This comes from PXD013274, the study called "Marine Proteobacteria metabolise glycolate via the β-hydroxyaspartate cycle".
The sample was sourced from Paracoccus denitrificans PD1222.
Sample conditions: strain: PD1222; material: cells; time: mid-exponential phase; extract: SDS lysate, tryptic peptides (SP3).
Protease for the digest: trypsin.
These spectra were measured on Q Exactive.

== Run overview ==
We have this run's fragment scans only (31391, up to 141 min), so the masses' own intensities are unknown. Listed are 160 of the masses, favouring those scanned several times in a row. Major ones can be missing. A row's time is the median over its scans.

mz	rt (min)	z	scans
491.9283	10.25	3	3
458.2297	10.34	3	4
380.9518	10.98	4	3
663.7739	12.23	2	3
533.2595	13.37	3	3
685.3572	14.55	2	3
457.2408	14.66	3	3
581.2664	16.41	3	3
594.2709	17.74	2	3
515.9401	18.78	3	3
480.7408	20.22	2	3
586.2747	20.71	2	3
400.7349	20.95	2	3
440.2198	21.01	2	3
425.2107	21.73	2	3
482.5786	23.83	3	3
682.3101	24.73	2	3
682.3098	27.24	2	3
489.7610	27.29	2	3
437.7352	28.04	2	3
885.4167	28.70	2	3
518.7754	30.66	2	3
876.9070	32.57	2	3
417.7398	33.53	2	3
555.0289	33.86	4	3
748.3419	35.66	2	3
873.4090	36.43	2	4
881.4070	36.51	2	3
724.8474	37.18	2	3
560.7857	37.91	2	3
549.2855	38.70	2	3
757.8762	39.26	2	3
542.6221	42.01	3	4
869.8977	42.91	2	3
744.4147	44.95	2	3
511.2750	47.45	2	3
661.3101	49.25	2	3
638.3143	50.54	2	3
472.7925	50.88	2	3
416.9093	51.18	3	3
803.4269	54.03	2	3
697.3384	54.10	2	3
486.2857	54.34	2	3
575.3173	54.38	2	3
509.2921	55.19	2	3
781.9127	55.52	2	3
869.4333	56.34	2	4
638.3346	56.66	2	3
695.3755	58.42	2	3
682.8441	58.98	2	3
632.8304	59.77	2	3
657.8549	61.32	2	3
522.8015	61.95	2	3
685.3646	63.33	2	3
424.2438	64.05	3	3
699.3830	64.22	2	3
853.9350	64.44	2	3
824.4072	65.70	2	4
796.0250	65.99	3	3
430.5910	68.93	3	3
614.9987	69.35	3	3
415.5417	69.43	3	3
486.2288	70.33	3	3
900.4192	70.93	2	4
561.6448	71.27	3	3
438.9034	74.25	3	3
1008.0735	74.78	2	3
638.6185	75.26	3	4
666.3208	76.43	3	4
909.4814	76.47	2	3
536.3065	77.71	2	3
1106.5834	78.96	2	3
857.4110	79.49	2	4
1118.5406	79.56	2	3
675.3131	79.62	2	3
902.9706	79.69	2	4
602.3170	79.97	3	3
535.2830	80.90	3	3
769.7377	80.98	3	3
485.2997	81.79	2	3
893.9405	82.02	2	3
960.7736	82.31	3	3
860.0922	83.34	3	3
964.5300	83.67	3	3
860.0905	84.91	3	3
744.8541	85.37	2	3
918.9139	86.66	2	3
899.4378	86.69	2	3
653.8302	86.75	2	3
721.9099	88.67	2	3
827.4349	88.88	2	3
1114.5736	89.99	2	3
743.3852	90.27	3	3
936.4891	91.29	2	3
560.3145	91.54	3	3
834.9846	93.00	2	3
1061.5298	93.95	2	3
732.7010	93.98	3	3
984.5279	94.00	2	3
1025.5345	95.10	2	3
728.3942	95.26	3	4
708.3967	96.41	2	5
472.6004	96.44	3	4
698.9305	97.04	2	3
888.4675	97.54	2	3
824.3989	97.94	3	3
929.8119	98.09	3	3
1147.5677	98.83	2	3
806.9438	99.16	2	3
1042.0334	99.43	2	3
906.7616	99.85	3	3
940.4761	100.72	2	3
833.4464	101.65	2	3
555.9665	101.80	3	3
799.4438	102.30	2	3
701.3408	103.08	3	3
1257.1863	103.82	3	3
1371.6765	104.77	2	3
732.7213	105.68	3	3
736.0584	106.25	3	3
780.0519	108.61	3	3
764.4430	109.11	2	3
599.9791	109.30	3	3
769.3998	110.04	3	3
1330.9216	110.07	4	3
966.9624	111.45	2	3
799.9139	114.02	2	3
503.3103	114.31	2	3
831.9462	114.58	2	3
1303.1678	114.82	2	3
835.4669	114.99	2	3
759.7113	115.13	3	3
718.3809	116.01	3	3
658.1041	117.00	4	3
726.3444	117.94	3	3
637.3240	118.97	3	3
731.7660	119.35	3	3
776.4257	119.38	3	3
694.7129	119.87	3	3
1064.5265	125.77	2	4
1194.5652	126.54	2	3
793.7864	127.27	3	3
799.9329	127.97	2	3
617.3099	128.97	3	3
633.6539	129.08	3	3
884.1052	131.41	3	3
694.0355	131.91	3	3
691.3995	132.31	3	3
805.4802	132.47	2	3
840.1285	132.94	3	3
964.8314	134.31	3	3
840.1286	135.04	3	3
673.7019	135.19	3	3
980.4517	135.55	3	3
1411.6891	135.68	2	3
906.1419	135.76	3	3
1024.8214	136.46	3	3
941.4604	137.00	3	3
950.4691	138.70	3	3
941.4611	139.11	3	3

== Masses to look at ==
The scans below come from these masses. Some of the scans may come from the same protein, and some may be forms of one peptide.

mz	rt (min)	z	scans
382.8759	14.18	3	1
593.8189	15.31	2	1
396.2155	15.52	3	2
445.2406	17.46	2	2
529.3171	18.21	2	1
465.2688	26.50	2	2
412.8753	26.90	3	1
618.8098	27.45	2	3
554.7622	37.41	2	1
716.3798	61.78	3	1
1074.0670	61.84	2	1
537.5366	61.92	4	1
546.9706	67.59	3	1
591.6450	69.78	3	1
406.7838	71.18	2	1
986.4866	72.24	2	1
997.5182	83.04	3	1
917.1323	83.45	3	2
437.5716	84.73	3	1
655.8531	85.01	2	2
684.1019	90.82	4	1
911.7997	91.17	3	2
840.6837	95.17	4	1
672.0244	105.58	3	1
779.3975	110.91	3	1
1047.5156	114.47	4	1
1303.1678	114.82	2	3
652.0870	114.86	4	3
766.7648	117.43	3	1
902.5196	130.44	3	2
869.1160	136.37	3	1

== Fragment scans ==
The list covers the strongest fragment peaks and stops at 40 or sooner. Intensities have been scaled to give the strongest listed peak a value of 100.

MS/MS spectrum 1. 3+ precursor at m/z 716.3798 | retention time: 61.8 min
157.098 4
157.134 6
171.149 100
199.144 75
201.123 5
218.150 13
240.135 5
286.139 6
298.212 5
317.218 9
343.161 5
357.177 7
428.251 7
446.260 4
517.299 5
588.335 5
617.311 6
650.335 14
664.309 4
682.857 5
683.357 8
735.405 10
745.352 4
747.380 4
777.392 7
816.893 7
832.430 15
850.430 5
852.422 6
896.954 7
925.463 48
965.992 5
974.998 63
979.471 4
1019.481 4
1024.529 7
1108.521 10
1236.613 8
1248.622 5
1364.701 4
Putative peptide: VVVGEGIEKKEEDFAAEVAK 99%
Protein: Elongation factor Ts (tsf, A1B8E8)
Matched peaks: a(2) = 171.149; b(2) = 199.144; y(18)^2 = 974.998; y(17)^2 = 925.463; y(15)^2 = 832.430; y(18)^3 = 650.335; y(2) = 218.150; y(7) = 735.405; y(10) = 1108.521; y(3) = 317.218; y(11) = 1236.613; y(19)^3 = 683.357; y(16)^2 = 896.954; y(19)^2 = 1024.529; internal GEGI = 357.177; y(4)-H2O = 428.251; internal VGE = 286.139; y(17)^3 = 617.311; y(5) = 517.299; y(18)-H2O^2 = 965.992; y(6) = 588.335; y(8) = 850.430; internal VGEG = 343.161; y(12)^2 = 682.857; b(3) = 298.212; y(2)-NH3 = 201.123; y(12) = 1364.701; y(13)^2 = 747.380; y(9) = 979.471; y(4) = 446.260; internal VG = 157.098

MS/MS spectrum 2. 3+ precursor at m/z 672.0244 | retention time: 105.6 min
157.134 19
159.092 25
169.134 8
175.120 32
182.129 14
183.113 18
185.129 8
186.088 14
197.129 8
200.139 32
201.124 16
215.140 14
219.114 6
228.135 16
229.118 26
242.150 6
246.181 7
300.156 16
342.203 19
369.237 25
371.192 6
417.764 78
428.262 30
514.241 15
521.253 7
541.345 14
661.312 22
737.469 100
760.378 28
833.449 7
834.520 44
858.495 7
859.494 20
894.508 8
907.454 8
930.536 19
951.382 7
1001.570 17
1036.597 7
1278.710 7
Putative peptide: GTHFAFVFADSPPVLPGVR 99%
Protein: Transcriptional regulator, LysR family (Pden_1691, A1B2P4)
Matched peaks: y(7) = 737.469; y(8)^2 = 417.764; y(8) = 834.520; y(1) = 175.120; y(4) = 428.262; b(7) = 760.378; y(7)^2 = 369.237; b(6) = 661.312; b(5) = 514.241; y(5) = 541.345; internal PV-CO = 169.134; internal PV = 197.129; b(8) = 907.454; internal FA = 219.114

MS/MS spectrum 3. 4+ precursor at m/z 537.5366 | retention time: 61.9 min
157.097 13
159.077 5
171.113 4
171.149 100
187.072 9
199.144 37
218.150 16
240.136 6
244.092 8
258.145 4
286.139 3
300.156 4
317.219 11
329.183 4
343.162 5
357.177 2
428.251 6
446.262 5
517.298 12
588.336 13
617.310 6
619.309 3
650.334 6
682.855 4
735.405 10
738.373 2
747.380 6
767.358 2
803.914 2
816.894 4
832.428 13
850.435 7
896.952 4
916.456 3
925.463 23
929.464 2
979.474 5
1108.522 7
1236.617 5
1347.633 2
Same neutral mass as scan 1, in a different charge state and at about the same time. Recurring here: that scan's y(11), y(12)^2, y(13)^2, y(15)^2, y(16)^2, y(17)^2, y(17)^3 and y(18)^3.
Putative peptide: VVVGEGIEKKEEDFAAEVAK 99%
Protein: Elongation factor Ts (tsf, A1B8E8)
Matched peaks: a(2) = 171.149; b(2) = 199.144; y(17)^2 = 925.463; y(2) = 218.150; y(15)^2 = 832.428; internal VG = 157.097; y(6) = 588.336; y(5) = 517.298; y(3) = 317.219; y(7) = 735.405; internal GE = 187.072; internal GEG = 244.092; y(10) = 1108.522; y(8) = 850.435; y(17)^3 = 617.310; y(13)^2 = 747.380; y(18)^3 = 650.334; y(4)-H2O = 428.251; internal EK-H2O = 240.136; y(4) = 446.262; internal GE-CO = 159.077; y(11) = 1236.617; y(9) = 979.474; internal VGEG = 343.162; internal EK = 258.145; y(12)^2 = 682.855; y(16)^2 = 896.952; internal GI = 171.113; internal EGI = 300.156; internal VGE = 286.139; y(17)-H2O^2 = 916.456; internal GEGI = 357.177; y(13)-H2O^2 = 738.373; y(14)^2 = 803.914

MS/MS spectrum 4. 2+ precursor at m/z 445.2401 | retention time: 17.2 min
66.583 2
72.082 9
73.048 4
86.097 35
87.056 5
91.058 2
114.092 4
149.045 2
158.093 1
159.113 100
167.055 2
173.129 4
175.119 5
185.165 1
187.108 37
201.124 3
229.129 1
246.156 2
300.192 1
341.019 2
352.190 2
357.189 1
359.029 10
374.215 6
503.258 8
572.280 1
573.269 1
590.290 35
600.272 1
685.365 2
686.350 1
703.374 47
Putative peptide: SVLSEQAR 99%
Protein: Elongation factor Ts (tsf, A1B8E8)
Matched peaks: a(2) = 159.113; y(6) = 703.374; b(2) = 187.108; immonium L/I = 86.097; y(5) = 590.290; immonium V = 72.082; y(4) = 503.258; y(3) = 374.215; y(1) = 175.119; internal LS-CO = 173.129; internal LS = 201.124; y(2) = 246.156; y(6)-H2O = 685.365; y(6)^2 = 352.190; y(5)-NH3 = 573.269; b(3) = 300.192; y(3)-NH3 = 357.189; y(5)-H2O = 572.280; y(6)-NH3 = 686.350; y(1)-NH3 = 158.093; y(2)-NH3 = 229.129

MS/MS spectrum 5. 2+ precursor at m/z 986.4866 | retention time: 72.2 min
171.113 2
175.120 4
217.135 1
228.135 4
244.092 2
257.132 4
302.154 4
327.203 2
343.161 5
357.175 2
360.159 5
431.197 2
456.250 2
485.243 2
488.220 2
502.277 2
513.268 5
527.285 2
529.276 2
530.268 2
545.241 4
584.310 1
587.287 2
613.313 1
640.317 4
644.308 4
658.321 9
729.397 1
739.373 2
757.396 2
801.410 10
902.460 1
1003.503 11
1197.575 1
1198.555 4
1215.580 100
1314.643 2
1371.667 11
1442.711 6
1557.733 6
Putative peptide: VAMLDAGVPDTTPAMNVNR 99%
Protein: Acetyl-CoA acetyltransferase (Pden_2663, A1B5F6)
Matched peaks: y(11) = 1215.580; y(13) = 1371.667; y(9) = 1003.503; y(7) = 801.410; b(7) = 658.321; y(14) = 1442.711; y(15) = 1557.733; internal DAGV = 343.161; internal MLD = 360.159; b(3) = 302.154; y(1) = 175.120; internal AGV = 228.135; b(7)-H2O = 640.317; y(11)-NH3 = 1198.555; y(12) = 1314.643; b(5) = 530.268; internal AMLD = 431.197; b(8) = 757.396; y(4) = 502.277; b(2) = 171.113; internal LDAG = 357.175; internal DAG = 244.092; y(4)-NH3 = 485.243; b(8)-H2O = 739.373; y(11)-H2O = 1197.575; y(8) = 902.460; a(8) = 729.397

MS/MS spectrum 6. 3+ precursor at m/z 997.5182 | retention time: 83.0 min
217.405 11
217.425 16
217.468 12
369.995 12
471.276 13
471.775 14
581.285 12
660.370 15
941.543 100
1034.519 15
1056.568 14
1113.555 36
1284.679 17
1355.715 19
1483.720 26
Putative peptide: QIAMHIAATNPASLSEADLDPALVEREK 90%
Protein: Elongation factor Ts (tsf, A1B8E8)
Matched peaks: y(8) = 941.543; y(21)^2 = 1113.555; y(12) = 1355.715; y(11) = 1284.679; b(10)-NH3 = 1034.519; y(5) = 660.370; y(8)^2 M+1 = 471.775; y(9) = 1056.568; y(8)^2 = 471.276; b(5) = 581.285

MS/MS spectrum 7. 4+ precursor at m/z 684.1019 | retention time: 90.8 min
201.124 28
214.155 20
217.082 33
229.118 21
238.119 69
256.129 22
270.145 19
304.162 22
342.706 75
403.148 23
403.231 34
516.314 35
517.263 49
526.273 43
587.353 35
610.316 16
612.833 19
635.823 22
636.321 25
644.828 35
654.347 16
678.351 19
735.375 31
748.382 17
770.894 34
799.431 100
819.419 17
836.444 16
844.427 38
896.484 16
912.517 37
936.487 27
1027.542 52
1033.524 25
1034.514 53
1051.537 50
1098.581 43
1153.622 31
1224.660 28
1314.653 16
Relative to scan 6, this peptide measures about 257.15 Da lighter. Shifted by that mass, divided by the ion's charge: that scan's y(8)^2 to 342.706 (y(6)^2 here), y(9) to 799.431 (y(7) here), y(11) to 1027.542 (y(9) here), y(12) to 1098.581 (y(10) here).
Putative peptide: QIAMHIAATNPASLSEADLDPALVER 99%
Protein: Elongation factor Ts (tsf, A1B8E8)
Matched peaks: y(7) = 799.431; y(6)^2 = 342.706; internal PAS-H2O = 238.119; b(10)-NH3 = 1034.514; y(9) = 1027.542; b(10) = 1051.537; b(10)-H2O^2 = 517.263; y(10) = 1098.581; b(10)^2 = 526.273; y(8) = 912.517; y(4) = 516.314; y(5) = 587.353; b(13)-H2O^2 = 644.828; y(3) = 403.231; internal SE = 217.082; internal SL = 201.124; b(10)-H2O = 1033.524; internal SEAD = 403.148; internal PAS = 256.129; y(2) = 304.162; internal DL = 229.118; a(2) = 214.155; b(8)-NH3 = 819.419; b(7)-NH3 = 748.382; y(12) = 1314.653; b(8) = 836.444; b(12)^2 = 610.316

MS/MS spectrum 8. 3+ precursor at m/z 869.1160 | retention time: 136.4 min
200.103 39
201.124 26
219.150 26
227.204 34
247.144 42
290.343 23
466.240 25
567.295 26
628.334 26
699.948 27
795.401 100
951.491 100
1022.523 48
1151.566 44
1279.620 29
Putative peptide: FVINPDVTVAQAAQEAGVEVTGYAR 90%
Protein: Elongation factor Ts (tsf, A1B8E8)
Matched peaks: y(7) = 795.401; y(9) = 951.491; y(10) = 1022.523; y(11) = 1151.566; b(2) = 247.144; internal AQ = 200.103; y(12) = 1279.620; y(5) = 567.295; internal VT = 201.124; a(2) = 219.150; y(4) = 466.240

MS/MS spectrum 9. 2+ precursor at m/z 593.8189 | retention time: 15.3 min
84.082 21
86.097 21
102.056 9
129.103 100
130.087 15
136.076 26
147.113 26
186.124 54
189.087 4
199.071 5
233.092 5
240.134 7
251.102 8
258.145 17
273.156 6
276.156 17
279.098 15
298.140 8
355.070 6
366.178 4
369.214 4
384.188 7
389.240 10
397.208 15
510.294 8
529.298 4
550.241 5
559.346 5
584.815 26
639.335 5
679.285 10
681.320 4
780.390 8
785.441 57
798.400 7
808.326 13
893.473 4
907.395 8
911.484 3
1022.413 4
Putative peptide: ESGKPEAVIEK 99%
Protein: Elongation factor Ts (tsf, A1B8E8)
Matched peaks: y(1)-H2O = 129.103; y(7) = 785.441; internal GK = 186.124; parent-H2O^2 = 584.815; y(1) = 147.113; immonium K-NH3 = 84.082; immonium L/I = 86.097; y(2)-H2O = 258.145; y(2) = 276.156; internal PEAV = 397.208; y(1)-NH3 = 130.087; y(3) = 389.240; a(1) = 102.056; b(8)-H2O = 780.390; internal PEAVI = 510.294; internal PEA = 298.140; b(8) = 798.400; b(4)-H2O = 384.188; internal SGK = 273.156; y(5) = 559.346; internal PEAVIE = 639.335; b(2)-H2O = 199.071; y(10)^2 = 529.298; a(2) = 189.087; b(7)-H2O = 681.320; b(9)-H2O = 893.473; b(9) = 911.484
Probably co-isolated: YDVEEC[Carbamidomethyl]QSR, 2+, precursor 593.25. Ions: b(2) = 279.098; y(4) = 550.241; y(5) = 679.285; y(6) = 808.326; y(7) = 907.395

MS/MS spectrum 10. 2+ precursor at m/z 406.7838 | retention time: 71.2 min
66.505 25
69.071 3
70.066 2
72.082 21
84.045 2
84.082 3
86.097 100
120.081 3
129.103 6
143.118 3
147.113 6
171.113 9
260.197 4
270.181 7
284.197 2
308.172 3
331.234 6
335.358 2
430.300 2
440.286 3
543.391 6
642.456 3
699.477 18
Putative peptide: IGVLVALK 99%
Protein: Elongation factor Ts (tsf, A1B8E8)
Matched peaks: immonium L/I = 86.097; immonium V = 72.082; y(7) = 699.477; b(2) = 171.113; b(3) = 270.181; y(1)-H2O = 129.103; y(1) = 147.113; y(5) = 543.391; y(3) = 331.234; y(2) = 260.197; y(6) = 642.456; immonium K-NH3 = 84.082; a(2) = 143.118; y(4) = 430.300; internal LVA = 284.197

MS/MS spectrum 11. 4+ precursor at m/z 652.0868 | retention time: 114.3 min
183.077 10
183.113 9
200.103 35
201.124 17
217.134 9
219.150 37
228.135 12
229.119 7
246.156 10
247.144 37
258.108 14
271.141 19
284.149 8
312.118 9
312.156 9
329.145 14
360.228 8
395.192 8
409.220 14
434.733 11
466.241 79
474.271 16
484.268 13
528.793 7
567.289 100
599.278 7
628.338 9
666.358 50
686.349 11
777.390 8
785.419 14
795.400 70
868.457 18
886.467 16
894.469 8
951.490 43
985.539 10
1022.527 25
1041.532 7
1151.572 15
The same neutral mass as scan 8, at another charge, but 22 min earlier. The peaks in common include scan 8's b(2), y(4), y(5), y(7), y(9), y(10) and y(11).
Putative peptide: FVINPDVTVAQAAQEAGVEVTGYAR 99%
Protein: Elongation factor Ts (tsf, A1B8E8)
Matched peaks: y(5) = 567.289; y(4) = 466.241; y(7) = 795.400; y(6) = 666.358; y(9) = 951.490; a(2) = 219.150; b(2) = 247.144; internal AQ = 200.103; y(10) = 1022.527; internal AQA = 271.141; b(8)-H2O = 868.457; internal VT = 201.124; b(8) = 886.467; b(4) = 474.271; y(11) = 1151.572; internal QE = 258.108; b(7) = 785.419; internal AQE = 329.145; y(3) = 409.220; internal IN = 228.135; b(6) = 686.349; b(9) = 985.539; y(2) = 246.156; internal PDV = 312.156; internal VT-H2O = 183.113; y(8) = 894.469; y(7)-H2O = 777.390; b(3) = 360.228; y(5)^2 = 284.149; internal VE = 229.119

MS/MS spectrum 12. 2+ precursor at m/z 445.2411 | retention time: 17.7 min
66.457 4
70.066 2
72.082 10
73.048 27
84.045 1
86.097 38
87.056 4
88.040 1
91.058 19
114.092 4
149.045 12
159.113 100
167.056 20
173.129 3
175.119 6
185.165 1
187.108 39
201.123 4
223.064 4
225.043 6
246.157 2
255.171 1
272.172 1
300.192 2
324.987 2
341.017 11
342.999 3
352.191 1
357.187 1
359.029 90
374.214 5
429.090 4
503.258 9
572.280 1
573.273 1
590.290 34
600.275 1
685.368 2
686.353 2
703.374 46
Same precursor as scan 4. The peaks in common include scan 4's b(3), y(1), y(2), y(3), y(4), y(5), y(6) and y(6)^2.
Putative peptide: SVLSEQAR 99%
Protein: Elongation factor Ts (tsf, A1B8E8)
Matched peaks: a(2) = 159.113; y(6) = 703.374; b(2) = 187.108; immonium L/I = 86.097; y(5) = 590.290; immonium V = 72.082; y(4) = 503.258; y(1) = 175.119; y(3) = 374.214; internal LS = 201.123; internal LS-CO = 173.129; b(3) = 300.192; y(2) = 246.157; y(6)-H2O = 685.368; y(6)-NH3 = 686.353; y(3)-NH3 = 357.187; y(5)-H2O = 572.280; immonium E-H2O = 84.045; y(6)^2 = 352.191

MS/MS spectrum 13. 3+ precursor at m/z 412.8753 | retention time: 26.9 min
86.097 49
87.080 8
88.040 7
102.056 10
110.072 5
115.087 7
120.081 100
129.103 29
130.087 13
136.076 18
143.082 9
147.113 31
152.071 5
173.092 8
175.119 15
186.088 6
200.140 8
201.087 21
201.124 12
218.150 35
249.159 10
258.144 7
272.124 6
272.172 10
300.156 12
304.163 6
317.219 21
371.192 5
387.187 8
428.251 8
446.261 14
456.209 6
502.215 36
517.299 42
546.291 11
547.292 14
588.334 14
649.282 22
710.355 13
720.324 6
Against scan 3, the neutral mass is about 910.51 Da lighter. Recurring here: that scan's y(2), y(3), y(4), y(5) and y(6).
Putative peptide: KEEDFAAEVAK 99%
Protein: Elongation factor Ts (tsf, A1B8E8)
Matched peaks: immonium F = 120.081; y(5) = 517.299; b(4) = 502.215; y(2) = 218.150; y(1) = 147.113; y(1)-H2O = 129.103; b(5) = 649.282; internal AE = 201.087; y(3) = 317.219; y(6) = 588.334; y(4) = 446.261; y(1)-NH3 = 130.087; internal AEV = 300.156; y(2)-NH3 = 201.124; immonium E = 102.056; internal AA = 143.082; y(4)-H2O = 428.251; b(3) = 387.187; y(2)-H2O = 200.140; internal AE-CO = 173.092; internal AA-CO = 115.087; immonium D = 88.040; b(2) = 258.144; b(6) = 720.324; internal AAE = 272.124; internal AAEV = 371.192

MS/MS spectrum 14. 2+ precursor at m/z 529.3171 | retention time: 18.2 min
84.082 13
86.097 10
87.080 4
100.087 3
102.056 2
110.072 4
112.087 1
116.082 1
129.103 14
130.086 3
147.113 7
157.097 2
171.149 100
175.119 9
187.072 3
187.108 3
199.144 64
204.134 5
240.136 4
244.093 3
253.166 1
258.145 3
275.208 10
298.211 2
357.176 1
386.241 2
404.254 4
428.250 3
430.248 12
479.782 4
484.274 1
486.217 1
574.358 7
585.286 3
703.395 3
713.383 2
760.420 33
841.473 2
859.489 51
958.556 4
Against scan 1, the neutral mass is about 1089.50 Da lighter. The peaks in common include that scan's b(2) and b(3). Shifted by that mass, divided by the ion's charge: scan 1's y(11) to 147.113 (y(1) here), y(12) to 275.208 (y(2) here), y(18)^2 to 430.248 (y(8)^2 here), y(19)^2 to 479.782 (y(9)^2 here).
Putative peptide: VVVGEGIEKK 99%
Protein: Elongation factor Ts (tsf, A1B8E8)
Matched peaks: a(2) = 171.149; b(2) = 199.144; y(8) = 859.489; y(7) = 760.420; y(1)-H2O = 129.103; immonium K-NH3 = 84.082; y(8)^2 = 430.248; y(2) = 275.208; immonium L/I = 86.097; y(1) = 147.113; y(5) = 574.358; y(3) = 404.254; internal EK-H2O = 240.136; y(9) = 958.556; y(9)^2 = 479.782; internal EK = 258.145; y(6) = 703.395; internal GE = 187.072; internal GEG = 244.093; y(1)-NH3 = 130.086; internal GIEK = 428.250; y(3)-H2O = 386.241; b(3) = 298.211; internal VG = 157.097; immonium E = 102.056; y(8)-H2O = 841.473; internal GEGI = 357.176; b(5) = 484.274

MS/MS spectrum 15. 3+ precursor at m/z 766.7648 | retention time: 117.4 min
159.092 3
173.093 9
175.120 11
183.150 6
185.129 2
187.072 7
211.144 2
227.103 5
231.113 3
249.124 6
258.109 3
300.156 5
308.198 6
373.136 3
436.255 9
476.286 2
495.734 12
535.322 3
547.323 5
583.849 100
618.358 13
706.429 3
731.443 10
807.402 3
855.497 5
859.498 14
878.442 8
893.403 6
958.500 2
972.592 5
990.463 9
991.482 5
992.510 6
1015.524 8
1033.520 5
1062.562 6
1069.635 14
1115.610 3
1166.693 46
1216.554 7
Putative peptide: TAIGTFGGSLAGVPPIQLAATVTR 90%
Protein: Acetyl-CoA acetyltransferase (Pden_2663, A1B5F6)
Matched peaks: y(11)^2 = 583.849; y(11) = 1166.693; y(10) = 1069.635; y(8) = 859.498; y(6) = 618.358; y(1) = 175.120; y(7) = 731.443; internal PPIQ = 436.255; b(2) = 173.093; b(12)-H2O = 1015.524; internal PPI = 308.198; internal TF = 249.124; internal PI-CO = 183.150; y(5) = 547.323; b(12) = 1033.520; y(9) = 972.592; y(10)^2 = 535.322; internal TF-H2O = 231.113; b(11)-H2O = 958.500; internal PI = 211.144; y(4) = 476.286; internal AI = 185.129
Probably co-isolated: GELFGPGNAQLPEPPMLMMDR, 3+, precursor 767.37. Ions: b(2) = 187.072; b(3) = 300.156; y(7) = 893.403; y(8) = 990.463; y(10) = 1216.554

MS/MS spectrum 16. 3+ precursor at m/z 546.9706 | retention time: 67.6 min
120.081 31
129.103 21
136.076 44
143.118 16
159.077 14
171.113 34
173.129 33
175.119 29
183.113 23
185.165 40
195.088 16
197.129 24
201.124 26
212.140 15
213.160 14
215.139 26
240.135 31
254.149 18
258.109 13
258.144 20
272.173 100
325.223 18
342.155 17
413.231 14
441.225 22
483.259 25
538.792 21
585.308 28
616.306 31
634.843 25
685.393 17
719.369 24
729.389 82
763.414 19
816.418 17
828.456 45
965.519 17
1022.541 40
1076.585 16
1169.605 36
Putative peptide: IGTVVFGHVLNTEPR 98%
Protein: Acetyl-CoA acetyltransferase (Pden_2663, A1B5F6)
Matched peaks: y(2) = 272.173; y(6) = 729.389; y(7) = 828.456; y(9) = 1022.541; internal VL-CO = 185.165; y(10) = 1169.605; b(2) = 171.113; internal TV-CO = 173.129; immonium F = 120.081; y(5) = 616.306; internal GTV-H2O = 240.135; y(1) = 175.119; y(10)^2 = 585.308; internal TV = 201.124; y(11)^2 = 634.843; y(8)^2 = 483.259; internal TV-H2O = 183.113; internal VFGH = 441.225; internal GTV = 258.144; y(14)^2 = 763.414; b(3)-H2O = 254.149; internal FGH = 342.155; y(8) = 965.519; a(2) = 143.118; internal GH = 195.088; internal GT = 159.077; internal VL = 213.160

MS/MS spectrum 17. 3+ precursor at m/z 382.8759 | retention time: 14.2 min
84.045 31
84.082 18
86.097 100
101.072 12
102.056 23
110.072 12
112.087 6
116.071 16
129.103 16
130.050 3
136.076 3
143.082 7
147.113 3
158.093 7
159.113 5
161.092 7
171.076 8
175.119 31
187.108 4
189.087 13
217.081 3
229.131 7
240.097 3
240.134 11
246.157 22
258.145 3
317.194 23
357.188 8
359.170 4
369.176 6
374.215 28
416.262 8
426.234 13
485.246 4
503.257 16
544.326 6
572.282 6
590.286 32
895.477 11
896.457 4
Compared with scan 12, this peptide measures about 257.14 Da heavier. Shared peaks include scan 12's y(1), y(2), y(3), y(4) and y(5).
Putative peptide: EKSVLSEQAR 99%
Protein: Elongation factor Ts (tsf, A1B8E8)
Matched peaks: immonium L/I = 86.097; y(5) = 590.286; immonium E-H2O = 84.045; y(1) = 175.119; y(3) = 374.215; a(1) = 102.056; y(2) = 246.157; immonium K-NH3 = 84.082; y(4) = 503.257; b(4)-H2O = 426.234; internal SE-CO = 189.087; immonium Q = 101.072; b(2)-H2O = 240.134; y(3)-NH3 = 357.188; y(1)-NH3 = 158.093; y(2)-NH3 = 229.131; y(5)-H2O = 572.282; immonium R-NH3 = 112.087; internal SV-CO = 159.113; internal SV = 187.108; y(4)-H2O = 485.246; internal SE = 217.081; b(2) = 258.145

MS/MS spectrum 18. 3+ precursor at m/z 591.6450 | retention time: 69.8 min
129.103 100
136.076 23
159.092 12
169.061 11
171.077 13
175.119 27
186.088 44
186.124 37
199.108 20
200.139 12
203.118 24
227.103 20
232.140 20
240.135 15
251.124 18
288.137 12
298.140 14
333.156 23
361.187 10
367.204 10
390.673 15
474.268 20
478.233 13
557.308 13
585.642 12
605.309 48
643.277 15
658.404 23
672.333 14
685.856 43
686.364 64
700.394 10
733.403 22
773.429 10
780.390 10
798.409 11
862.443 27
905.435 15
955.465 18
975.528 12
Relative to scan 9, this peptide measures about 586.29 Da heavier. Moved by the same mass: scan 9's y(1) to 733.403 (y(6) here), y(2) to 862.443 (y(7) here), y(3) to 975.528 (y(8) here).
Putative peptide: ESGKPEAVIEKMIEGR 99%
Protein: Elongation factor Ts (tsf, A1B8E8)
Matched peaks: y(12)^2 = 686.364; y(5) = 605.309; y(1) = 175.119; y(7) = 862.443; y(6) = 733.403; y(4) = 474.268; y(2) = 232.140; internal PEA = 298.140; parent-H2O^3 = 585.642; y(8) = 975.528; b(8)-H2O = 780.390; y(3) = 361.187; y(6)^2 = 367.204

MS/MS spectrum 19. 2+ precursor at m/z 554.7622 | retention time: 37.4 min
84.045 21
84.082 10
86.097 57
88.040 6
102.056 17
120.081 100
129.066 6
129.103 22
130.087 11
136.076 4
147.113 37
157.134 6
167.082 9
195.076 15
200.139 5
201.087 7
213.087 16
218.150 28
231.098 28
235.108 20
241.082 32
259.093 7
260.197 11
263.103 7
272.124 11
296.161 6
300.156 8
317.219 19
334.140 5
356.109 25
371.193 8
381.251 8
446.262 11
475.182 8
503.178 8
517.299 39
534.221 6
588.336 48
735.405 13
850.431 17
Against scan 13, the neutral mass is about 128.09 Da lighter. Shared peaks include that scan's y(1), y(2), y(3), y(4), y(5) and y(6). Moved by the same mass: scan 13's b(3) to 259.093 (b(2) here).
Putative peptide: EEDFAAEVAK 99%
Protein: Elongation factor Ts (tsf, A1B8E8)
Matched peaks: immonium F = 120.081; y(6) = 588.336; y(5) = 517.299; y(1) = 147.113; b(2)-H2O = 241.082; y(2) = 218.150; a(2) = 231.098; b(3)-H2O = 356.109; y(1)-H2O = 129.103; immonium E-H2O = 84.045; internal DF-CO = 235.108; y(3) = 317.219; a(1) = 102.056; y(8) = 850.431; y(7) = 735.405; internal AAE = 272.124; y(1)-NH3 = 130.087; y(4) = 446.262; immonium K-NH3 = 84.082; internal AAEV = 371.193; internal AEV = 300.156; b(4)-H2O = 503.178; internal DF = 263.103; b(2) = 259.093; internal AE = 201.087; immonium D = 88.040; internal DFA = 334.140; y(2)-H2O = 200.139

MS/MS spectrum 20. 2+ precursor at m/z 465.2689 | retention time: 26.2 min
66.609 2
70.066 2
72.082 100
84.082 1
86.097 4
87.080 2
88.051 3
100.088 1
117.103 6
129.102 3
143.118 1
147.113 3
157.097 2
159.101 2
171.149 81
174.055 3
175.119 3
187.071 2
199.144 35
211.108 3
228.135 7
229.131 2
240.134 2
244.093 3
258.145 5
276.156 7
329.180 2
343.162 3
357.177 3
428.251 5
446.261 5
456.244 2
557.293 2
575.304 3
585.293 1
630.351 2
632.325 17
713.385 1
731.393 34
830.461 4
Compared with scan 14, the neutral mass is about 128.10 Da lighter. The peaks in common include scan 14's b(2) and y(1). Moved by the same mass: scan 14's y(3) to 276.156 (y(2) here), y(5) to 446.261 (y(4) here), y(6) to 575.304 (y(5) here), y(7) to 632.325 (y(6) here), y(8) to 731.393 (y(7) here).
Putative peptide: VVVGEGIEK 99%
Protein: Elongation factor Ts (tsf, A1B8E8)
Matched peaks: immonium V = 72.082; a(2) = 171.149; b(2) = 199.144; y(7) = 731.393; y(6) = 632.325; y(2) = 276.156; y(4) = 446.261; y(4)-H2O = 428.251; y(2)-H2O = 258.145; immonium L/I = 86.097; y(8) = 830.461; internal GEG = 244.093; internal VGEG = 343.162; y(1) = 147.113; y(5) = 575.304; y(1)-H2O = 129.102; internal GEGI = 357.177; y(5)-H2O = 557.293; internal GE = 187.071; internal VG = 157.097; immonium K-NH3 = 84.082; y(7)-H2O = 713.385

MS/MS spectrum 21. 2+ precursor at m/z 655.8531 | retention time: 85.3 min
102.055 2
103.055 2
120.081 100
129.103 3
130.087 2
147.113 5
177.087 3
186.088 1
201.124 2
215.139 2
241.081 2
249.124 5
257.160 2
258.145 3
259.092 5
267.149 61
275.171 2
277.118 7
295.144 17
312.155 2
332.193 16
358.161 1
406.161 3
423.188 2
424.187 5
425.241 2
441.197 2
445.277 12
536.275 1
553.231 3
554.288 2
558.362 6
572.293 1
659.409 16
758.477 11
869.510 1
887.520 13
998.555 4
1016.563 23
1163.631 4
Putative peptide: FFEEVTLLGQK 99%
Protein: Elongation factor Ts (tsf, A1B8E8)
Matched peaks: immonium F = 120.081; a(2) = 267.149; y(9) = 1016.563; b(2) = 295.144; y(3) = 332.193; y(6) = 659.409; y(8) = 887.520; y(4) = 445.277; y(7) = 758.477; internal FE = 277.118; y(5) = 558.362; internal FE-CO = 249.124; y(1) = 147.113; b(3) = 424.187; internal EE = 259.092; y(9)-H2O = 998.555; y(10) = 1163.631; internal FEE = 406.161; y(1)-H2O = 129.103; y(2)-NH3 = 258.145; b(4) = 553.231; y(2) = 275.171; internal EE-H2O = 241.081; immonium E = 102.055; y(1)-NH3 = 130.087; y(2)-H2O = 257.160; internal VT = 201.124; internal TL = 215.139; internal EEV = 358.161; internal GQ = 186.088; y(8)-H2O = 869.510

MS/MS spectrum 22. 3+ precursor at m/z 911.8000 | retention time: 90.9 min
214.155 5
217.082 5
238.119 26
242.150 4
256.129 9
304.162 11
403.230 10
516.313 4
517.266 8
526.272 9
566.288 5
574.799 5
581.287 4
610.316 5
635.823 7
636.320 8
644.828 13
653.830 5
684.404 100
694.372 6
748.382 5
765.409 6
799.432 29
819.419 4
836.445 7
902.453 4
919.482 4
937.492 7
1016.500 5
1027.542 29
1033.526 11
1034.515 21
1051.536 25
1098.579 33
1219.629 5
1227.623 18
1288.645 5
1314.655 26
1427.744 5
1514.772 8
Same neutral mass as scan 7, in a different charge state and at about the same time. Recurring here: that scan's b(12)^2, y(2), y(3), y(4), y(7), y(9), y(10) and y(12).
Putative peptide: QIAMHIAATNPASLSEADLDPALVER 99%
Protein: Elongation factor Ts (tsf, A1B8E8)
Matched peaks: y(6) = 684.404; y(10) = 1098.579; y(9) = 1027.542; y(7) = 799.432; internal PAS-H2O = 238.119; y(12) = 1314.655; b(10) = 1051.536; b(10)-NH3 = 1034.515; y(11) = 1227.623; b(13)-H2O^2 = 644.828; b(10)-H2O = 1033.526; y(2) = 304.162; y(3) = 403.230; internal PAS = 256.129; b(10)^2 = 526.272; y(14) = 1514.772; b(10)-H2O^2 = 517.266; b(9) = 937.492; b(8) = 836.445; b(6) = 694.372; b(7) = 765.409; b(12) = 1219.629; a(2) = 214.155; b(12)^2 = 610.316; b(11)^2 = 574.799; y(13) = 1427.744; b(11)-NH3^2 = 566.288; b(13)-H2O = 1288.645; internal SE = 217.082; b(7)-NH3 = 748.382; b(13)^2 = 653.830; b(20)-H2O^2 = 1016.500; b(8)-NH3 = 819.419; b(9)-H2O = 919.482; b(2) = 242.150; y(4) = 516.313; b(5) = 581.287

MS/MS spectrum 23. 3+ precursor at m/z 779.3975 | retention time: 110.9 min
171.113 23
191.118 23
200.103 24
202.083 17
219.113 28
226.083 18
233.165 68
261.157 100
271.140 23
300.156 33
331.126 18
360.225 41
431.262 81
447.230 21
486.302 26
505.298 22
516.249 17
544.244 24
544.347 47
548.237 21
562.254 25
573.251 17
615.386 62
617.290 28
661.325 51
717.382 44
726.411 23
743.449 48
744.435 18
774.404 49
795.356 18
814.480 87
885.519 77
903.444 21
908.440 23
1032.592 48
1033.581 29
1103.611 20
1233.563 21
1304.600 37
Putative peptide: IGEFDVIESNEAFAAQALAVNK 99%
Protein: Acetyl-CoA acetyltransferase (Pden_2663, A1B5F6)
Matched peaks: y(2) = 261.157; y(8) = 814.480; y(4) = 431.262; y(9) = 885.519; y(6) = 615.386; b(6) = 661.325; b(7) = 774.404; y(10) = 1032.592; y(7) = 743.449; y(5) = 544.347; y(14)^2 = 717.382; y(3) = 360.225; b(12) = 1304.600; b(3) = 300.156; internal AF = 219.113; b(5) = 562.254; internal AQ = 200.103; b(5)-H2O = 544.244; y(7)-NH3 = 726.411; internal AF-CO = 191.118; b(2) = 171.113; internal AAQ = 271.140; b(8) = 903.444; b(11) = 1233.563; b(4) = 447.230; y(11) = 1103.611; internal ESN = 331.126; internal SN = 202.083

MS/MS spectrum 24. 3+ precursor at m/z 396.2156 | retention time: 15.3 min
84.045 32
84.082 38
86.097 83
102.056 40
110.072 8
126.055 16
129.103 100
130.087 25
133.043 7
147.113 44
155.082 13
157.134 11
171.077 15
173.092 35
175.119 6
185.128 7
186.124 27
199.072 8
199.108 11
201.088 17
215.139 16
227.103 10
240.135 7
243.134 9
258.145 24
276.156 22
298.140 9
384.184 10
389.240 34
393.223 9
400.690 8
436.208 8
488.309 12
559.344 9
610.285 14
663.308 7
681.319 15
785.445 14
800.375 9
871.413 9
Same neutral mass as scan 9, at another charge and at about the same time. Recurring here: scan 9's y(1), y(2), y(3), y(5) and y(7).
Putative peptide: ESGKPEAVIEK 99%
Protein: Elongation factor Ts (tsf, A1B8E8)
Matched peaks: y(1)-H2O = 129.103; immonium L/I = 86.097; y(1) = 147.113; a(1) = 102.056; immonium K-NH3 = 84.082; internal EA-CO = 173.092; y(3) = 389.240; immonium E-H2O = 84.045; internal GK = 186.124; y(1)-NH3 = 130.087; y(2)-H2O = 258.145; y(2) = 276.156; internal EA = 201.088; internal IE-CO = 215.139; b(7)-H2O = 681.319; b(6)-H2O = 610.285; y(7) = 785.445; y(4) = 488.309; internal PE-CO = 199.108; internal PE = 227.103; b(4)-H2O = 384.184; internal IE = 243.134; y(5) = 559.344; y(7)^2 = 393.223; internal PEA = 298.140; b(2)-H2O = 199.072

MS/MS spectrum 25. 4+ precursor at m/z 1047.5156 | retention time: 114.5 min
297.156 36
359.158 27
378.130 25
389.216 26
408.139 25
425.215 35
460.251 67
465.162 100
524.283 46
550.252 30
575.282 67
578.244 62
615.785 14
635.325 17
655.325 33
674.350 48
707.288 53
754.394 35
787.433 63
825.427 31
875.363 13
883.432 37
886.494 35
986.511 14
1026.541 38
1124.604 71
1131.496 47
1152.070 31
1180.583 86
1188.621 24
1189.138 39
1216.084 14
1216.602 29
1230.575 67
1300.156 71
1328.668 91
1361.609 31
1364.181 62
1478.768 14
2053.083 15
Putative peptide: DEYGIEPAAGGAVMVAGPAAGPAEAAEEKTEFDVVLVDAGANK 90%
Matched peaks: b(4) = 465.162; y(27)^2 = 1328.668; y(23)^2 = 1180.583; y(26)^2 = 1300.156; y(5) = 460.251; y(6) = 575.282; b(13) = 1230.575; y(8) = 787.433; y(28)^2 = 1364.181; b(5) = 578.244; b(6) = 707.288; y(7) = 674.350; b(12) = 1131.496; internal PAAG = 297.156; internal PAAGGA = 425.215; y(9) = 886.494; b(14) = 1361.609; y(22)^2 = 1152.070; a(5) = 550.252; y(4) = 389.216; b(3) = 408.139; y(24)^2 = 1216.084; b(8) = 875.363

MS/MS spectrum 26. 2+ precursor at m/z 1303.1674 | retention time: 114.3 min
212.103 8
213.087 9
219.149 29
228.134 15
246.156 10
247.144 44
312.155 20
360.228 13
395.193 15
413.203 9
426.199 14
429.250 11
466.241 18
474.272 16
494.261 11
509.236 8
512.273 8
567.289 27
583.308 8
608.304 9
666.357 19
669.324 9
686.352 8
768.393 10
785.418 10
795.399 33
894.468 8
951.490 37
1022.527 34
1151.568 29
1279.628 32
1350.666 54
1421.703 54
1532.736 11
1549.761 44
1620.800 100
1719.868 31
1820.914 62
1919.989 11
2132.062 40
The same neutral mass as scan 11, in a different charge state and at about the same time. The peaks in common include scan 11's y(4), y(5), y(6), y(7), y(8), y(9), y(10) and y(11).
Putative peptide: FVINPDVTVAQAAQEAGVEVTGYAR 99%
Protein: Elongation factor Ts (tsf, A1B8E8)
Matched peaks: y(16) = 1620.800; y(18) = 1820.914; y(14) = 1421.703; y(13) = 1350.666; y(15) = 1549.761; b(2) = 247.144; y(21) = 2132.062; y(9) = 951.490; y(10) = 1022.527; y(7) = 795.399; y(12) = 1279.628; y(17) = 1719.868; y(11) = 1151.568; a(2) = 219.149; y(5) = 567.289; internal PDV = 312.155; y(6) = 666.357; y(4) = 466.241; b(4) = 474.272; internal IN = 228.134; internal NPDV = 426.199; b(3) = 360.228; y(15)-NH3 = 1532.736; y(19) = 1919.989; y(2) = 246.156; b(7) = 785.418; b(7)-NH3 = 768.393; internal PD = 213.087; b(6)-NH3 = 669.324; internal PDVT = 413.203; b(6) = 686.352; internal PDVTV = 512.273; internal NP = 212.103; y(8) = 894.468; internal PDVTVA = 583.308

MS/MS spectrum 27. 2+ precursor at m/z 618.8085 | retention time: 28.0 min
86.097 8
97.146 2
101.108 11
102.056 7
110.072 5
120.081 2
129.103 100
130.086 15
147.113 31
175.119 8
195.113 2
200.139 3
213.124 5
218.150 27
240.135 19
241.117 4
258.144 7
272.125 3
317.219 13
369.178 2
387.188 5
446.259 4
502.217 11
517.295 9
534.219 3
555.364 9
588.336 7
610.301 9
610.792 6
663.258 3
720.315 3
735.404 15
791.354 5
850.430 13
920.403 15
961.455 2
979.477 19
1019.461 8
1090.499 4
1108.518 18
The same neutral mass as scan 13, in a different charge state. The peaks in common include scan 13's b(4), b(6), y(1), y(2), y(3), y(4), y(5) and y(6).
Putative peptide: KEEDFAAEVAK 99%
Protein: Elongation factor Ts (tsf, A1B8E8)
Matched peaks: y(1)-H2O = 129.103; y(1) = 147.113; y(2) = 218.150; y(9) = 979.477; b(2)-H2O = 240.135; y(10) = 1108.518; b(8) = 920.403; y(7) = 735.404; y(1)-NH3 = 130.086; y(3) = 317.219; y(8) = 850.430; a(1) = 101.108; b(4) = 502.217; y(5) = 517.295; parent-NH3^2 = 610.301; b(9) = 1019.461; immonium E = 102.056; b(2) = 258.144; y(6) = 588.336; b(7) = 791.354; b(3) = 387.188; y(4) = 446.259; b(10) = 1090.499; b(2)-NH3 = 241.117; y(2)-H2O = 200.139; internal AAE = 272.125; b(6) = 720.315; y(9)-H2O = 961.455; immonium F = 120.081; b(3)-H2O = 369.178

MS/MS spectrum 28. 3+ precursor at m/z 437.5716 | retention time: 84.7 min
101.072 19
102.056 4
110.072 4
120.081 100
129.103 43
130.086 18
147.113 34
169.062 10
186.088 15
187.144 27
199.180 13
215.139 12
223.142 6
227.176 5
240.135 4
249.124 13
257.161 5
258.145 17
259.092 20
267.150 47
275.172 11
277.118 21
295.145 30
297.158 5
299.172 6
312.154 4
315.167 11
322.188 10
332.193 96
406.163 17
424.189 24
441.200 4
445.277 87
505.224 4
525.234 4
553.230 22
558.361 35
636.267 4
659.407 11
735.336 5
The same neutral mass as scan 21, in a different charge state. Recurring here: that scan's b(3), b(4), y(1), y(2), y(3), y(4), y(5) and y(6).
Putative peptide: FFEEVTLLGQK 99%
Protein: Elongation factor Ts (tsf, A1B8E8)
Matched peaks: immonium F = 120.081; y(3) = 332.193; y(4) = 445.277; a(2) = 267.150; y(1)-H2O = 129.103; y(5) = 558.361; y(1) = 147.113; b(2) = 295.145; internal TL-CO = 187.144; b(3) = 424.189; b(4) = 553.230; internal FE = 277.118; internal EE = 259.092; immonium Q = 101.072; y(1)-NH3 = 130.086; internal FEE = 406.163; y(2)-NH3 = 258.145; internal GQ = 186.088; internal FE-CO = 249.124; internal LL-CO = 199.180; internal TL = 215.139; y(3)-NH3 = 315.167; y(6) = 659.407; y(2) = 275.172; y(4)^2 = 223.142; internal LGQ = 299.172; internal LL = 227.176; b(6)-H2O = 735.336; y(2)-H2O = 257.161; immonium E = 102.056; a(4) = 525.234

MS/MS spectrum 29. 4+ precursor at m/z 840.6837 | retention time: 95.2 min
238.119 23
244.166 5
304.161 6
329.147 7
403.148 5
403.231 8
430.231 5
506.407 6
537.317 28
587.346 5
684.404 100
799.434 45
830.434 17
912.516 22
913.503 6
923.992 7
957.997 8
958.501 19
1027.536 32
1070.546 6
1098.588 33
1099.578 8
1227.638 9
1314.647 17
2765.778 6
Relative to scan 7, this peptide measures about 626.33 Da heavier. Recurring here: scan 7's y(2), y(3), y(5), y(7), y(8), y(9), y(10) and y(12).
Putative peptide: AQEIGKQIAMHIAATNPASLSEADLDPALVER 90%
Protein: Elongation factor Ts (tsf, A1B8E8)
Matched peaks: y(6) = 684.404; y(7) = 799.434; y(10) = 1098.588; y(9) = 1027.536; y(8) = 912.516; b(19)-NH3^2 = 958.501; y(12) = 1314.647; b(16)-H2O^2 = 830.434; y(11) = 1227.638; y(3) = 403.231; b(19)-H2O^2 = 957.997; b(3) = 329.147; b(10) = 1070.546; y(2) = 304.161; internal SEAD = 403.148; y(5) = 587.346

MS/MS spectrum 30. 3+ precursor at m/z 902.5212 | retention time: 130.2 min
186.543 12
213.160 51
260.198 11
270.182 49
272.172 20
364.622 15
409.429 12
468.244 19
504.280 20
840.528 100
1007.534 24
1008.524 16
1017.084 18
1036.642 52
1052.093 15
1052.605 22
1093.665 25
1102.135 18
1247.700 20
Putative peptide: VLGYAVAGVRPEVMGIGPVPAVEALLK 90%
Protein: Acetyl-CoA acetyltransferase (Pden_2663, A1B5F6)
Matched peaks: y(8) = 840.528; y(10) = 1036.642; b(2) = 213.160; b(3) = 270.182; y(11) = 1093.665; b(5) = 504.280; internal PAVEA = 468.244; y(2) = 260.198

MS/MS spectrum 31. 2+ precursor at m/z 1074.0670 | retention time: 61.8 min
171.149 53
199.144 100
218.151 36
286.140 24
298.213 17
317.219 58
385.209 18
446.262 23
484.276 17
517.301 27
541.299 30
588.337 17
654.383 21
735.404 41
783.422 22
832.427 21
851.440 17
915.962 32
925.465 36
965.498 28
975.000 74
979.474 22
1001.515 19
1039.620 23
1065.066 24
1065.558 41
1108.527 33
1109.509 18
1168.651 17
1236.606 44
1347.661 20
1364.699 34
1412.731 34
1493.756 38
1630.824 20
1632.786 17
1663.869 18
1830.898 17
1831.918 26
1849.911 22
The same neutral mass as scan 1, at another charge and at about the same time. Recurring here: scan 1's y(7), y(9), y(10), y(11), y(12), y(15)^2, y(17)^2 and y(18)^2.
Putative peptide: VVVGEGIEKKEEDFAAEVAK 99%
Protein: Elongation factor Ts (tsf, A1B8E8)
Matched peaks: b(2) = 199.144; y(18)^2 = 975.000; y(3) = 317.219; a(2) = 171.149; y(11) = 1236.606; y(7) = 735.404; parent-NH3^2 = 1065.558; y(13) = 1493.756; y(2) = 218.151; y(17)^2 = 925.465; b(13) = 1412.731; y(12) = 1364.699; y(10) = 1108.527; b(17)^2 = 915.962; b(6) = 541.299; b(18)^2 = 965.498; y(5) = 517.301; y(17)-H2O = 1831.918; internal VGE = 286.140; parent-H2O^2 = 1065.066; y(4) = 446.262; b(10) = 1039.620; b(8) = 783.422; y(17) = 1849.911; y(9) = 979.474; y(15)^2 = 832.427; b(7) = 654.383; y(12)-NH3 = 1347.661; b(15) = 1630.824; internal VVGE = 385.209; y(15) = 1663.869; b(3) = 298.213; b(16)^2 = 851.440; b(11) = 1168.651; b(5) = 484.276; b(17) = 1830.898; y(6) = 588.337

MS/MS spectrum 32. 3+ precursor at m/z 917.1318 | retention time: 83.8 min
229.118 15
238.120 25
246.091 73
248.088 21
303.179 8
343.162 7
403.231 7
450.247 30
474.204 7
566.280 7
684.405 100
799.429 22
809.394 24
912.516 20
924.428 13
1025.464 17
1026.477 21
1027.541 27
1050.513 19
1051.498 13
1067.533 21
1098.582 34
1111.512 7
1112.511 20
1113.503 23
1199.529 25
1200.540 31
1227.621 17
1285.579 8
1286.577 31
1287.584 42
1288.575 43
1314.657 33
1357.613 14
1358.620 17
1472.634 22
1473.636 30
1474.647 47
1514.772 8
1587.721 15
Relative to scan 7, the neutral mass is about 16.00 Da heavier. Recurring here: scan 7's y(3), y(7), y(8), y(9), y(10) and y(12). Shifted by that mass: that scan's b(10) to 1067.533.
Putative peptide: QIAM[Oxidation]HIAATNPASLSEADLDPALVER 90%
Protein: Elongation factor Ts (tsf, A1B8E8)
Matched peaks: y(6) = 684.405; y(10) = 1098.582; y(12) = 1314.657; y(9) = 1027.541; y(7) = 799.429; b(10) = 1067.533; y(8) = 912.516; b(10)-NH3 = 1050.513; y(11) = 1227.621; y(14) = 1514.772; y(3) = 403.231

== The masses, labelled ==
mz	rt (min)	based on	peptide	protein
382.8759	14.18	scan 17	EKSVLSEQAR	tsf
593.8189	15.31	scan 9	ESGKPEAVIEK	tsf
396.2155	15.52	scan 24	ESGKPEAVIEK	tsf
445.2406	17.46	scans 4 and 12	SVLSEQAR	tsf
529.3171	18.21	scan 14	VVVGEGIEKK	tsf
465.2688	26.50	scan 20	VVVGEGIEK	tsf
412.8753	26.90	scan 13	KEEDFAAEVAK	tsf
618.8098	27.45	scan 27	KEEDFAAEVAK	tsf
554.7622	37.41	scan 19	EEDFAAEVAK	tsf
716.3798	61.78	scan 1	VVVGEGIEKKEEDFAAEVAK	tsf
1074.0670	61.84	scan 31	VVVGEGIEKKEEDFAAEVAK	tsf
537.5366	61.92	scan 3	VVVGEGIEKKEEDFAAEVAK	tsf
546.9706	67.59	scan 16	IGTVVFGHVLNTEPR	Acetyl-CoA acetyltransferase (A1B5F6)
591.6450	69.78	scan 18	ESGKPEAVIEKMIEGR	tsf
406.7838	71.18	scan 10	IGVLVALK	tsf
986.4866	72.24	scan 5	VAMLDAGVPDTTPAMNVNR	Acetyl-CoA acetyltransferase (A1B5F6)
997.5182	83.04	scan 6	QIAMHIAATNPASLSEADLDPALVEREK	tsf
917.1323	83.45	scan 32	QIAM[Oxidation]HIAATNPASLSEADLDPALVER	tsf
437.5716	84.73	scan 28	FFEEVTLLGQK	tsf
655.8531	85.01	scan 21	FFEEVTLLGQK	tsf
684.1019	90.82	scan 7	QIAMHIAATNPASLSEADLDPALVER	tsf
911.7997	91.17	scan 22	QIAMHIAATNPASLSEADLDPALVER	tsf
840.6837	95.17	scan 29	AQEIGKQIAMHIAATNPASLSEADLDPALVER	tsf
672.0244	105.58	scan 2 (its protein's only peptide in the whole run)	GTHFAFVFADSPPVLPGVR	Transcriptional regulator, LysR family (A1B2P4) (rests on one peptide)
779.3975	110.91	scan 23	IGEFDVIESNEAFAAQALAVNK	Acetyl-CoA acetyltransferase (A1B5F6)
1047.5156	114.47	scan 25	DEYGIEPAAGGAVMVAGPAAGPAEAAEEKTEFDVVLVDAGANK	-
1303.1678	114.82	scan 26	FVINPDVTVAQAAQEAGVEVTGYAR	tsf
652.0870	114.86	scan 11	FVINPDVTVAQAAQEAGVEVTGYAR	tsf
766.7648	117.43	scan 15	TAIGTFGGSLAGVPPIQLAATVTR	Acetyl-CoA acetyltransferase (A1B5F6)
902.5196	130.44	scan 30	VLGYAVAGVRPEVMGIGPVPAVEALLK	Acetyl-CoA acetyltransferase (A1B5F6)
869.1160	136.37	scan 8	FVINPDVTVAQAAQEAGVEVTGYAR	tsf

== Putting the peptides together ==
- Scans 1, 3, 4, 6, 7, 8, 9, 10, 11, 12, 13, 14, 17, 18, 19, 20, 21, 22, 24, 26, 27, 28, 29, 31 and 32: 15 peptides of Elongation factor Ts (tsf, A1B8E8). These scans cover residues 162-169, 175-232 and 236-291 of its 296 residues.
- Scans 5, 15, 16, 23 and 30: 5 peptides of Acetyl-CoA acetyltransferase (Pden_2663, A1B5F6). These scans cover residues 14-37, 50-64, 71-89, 276-302 and 308-329 of its 393 residues.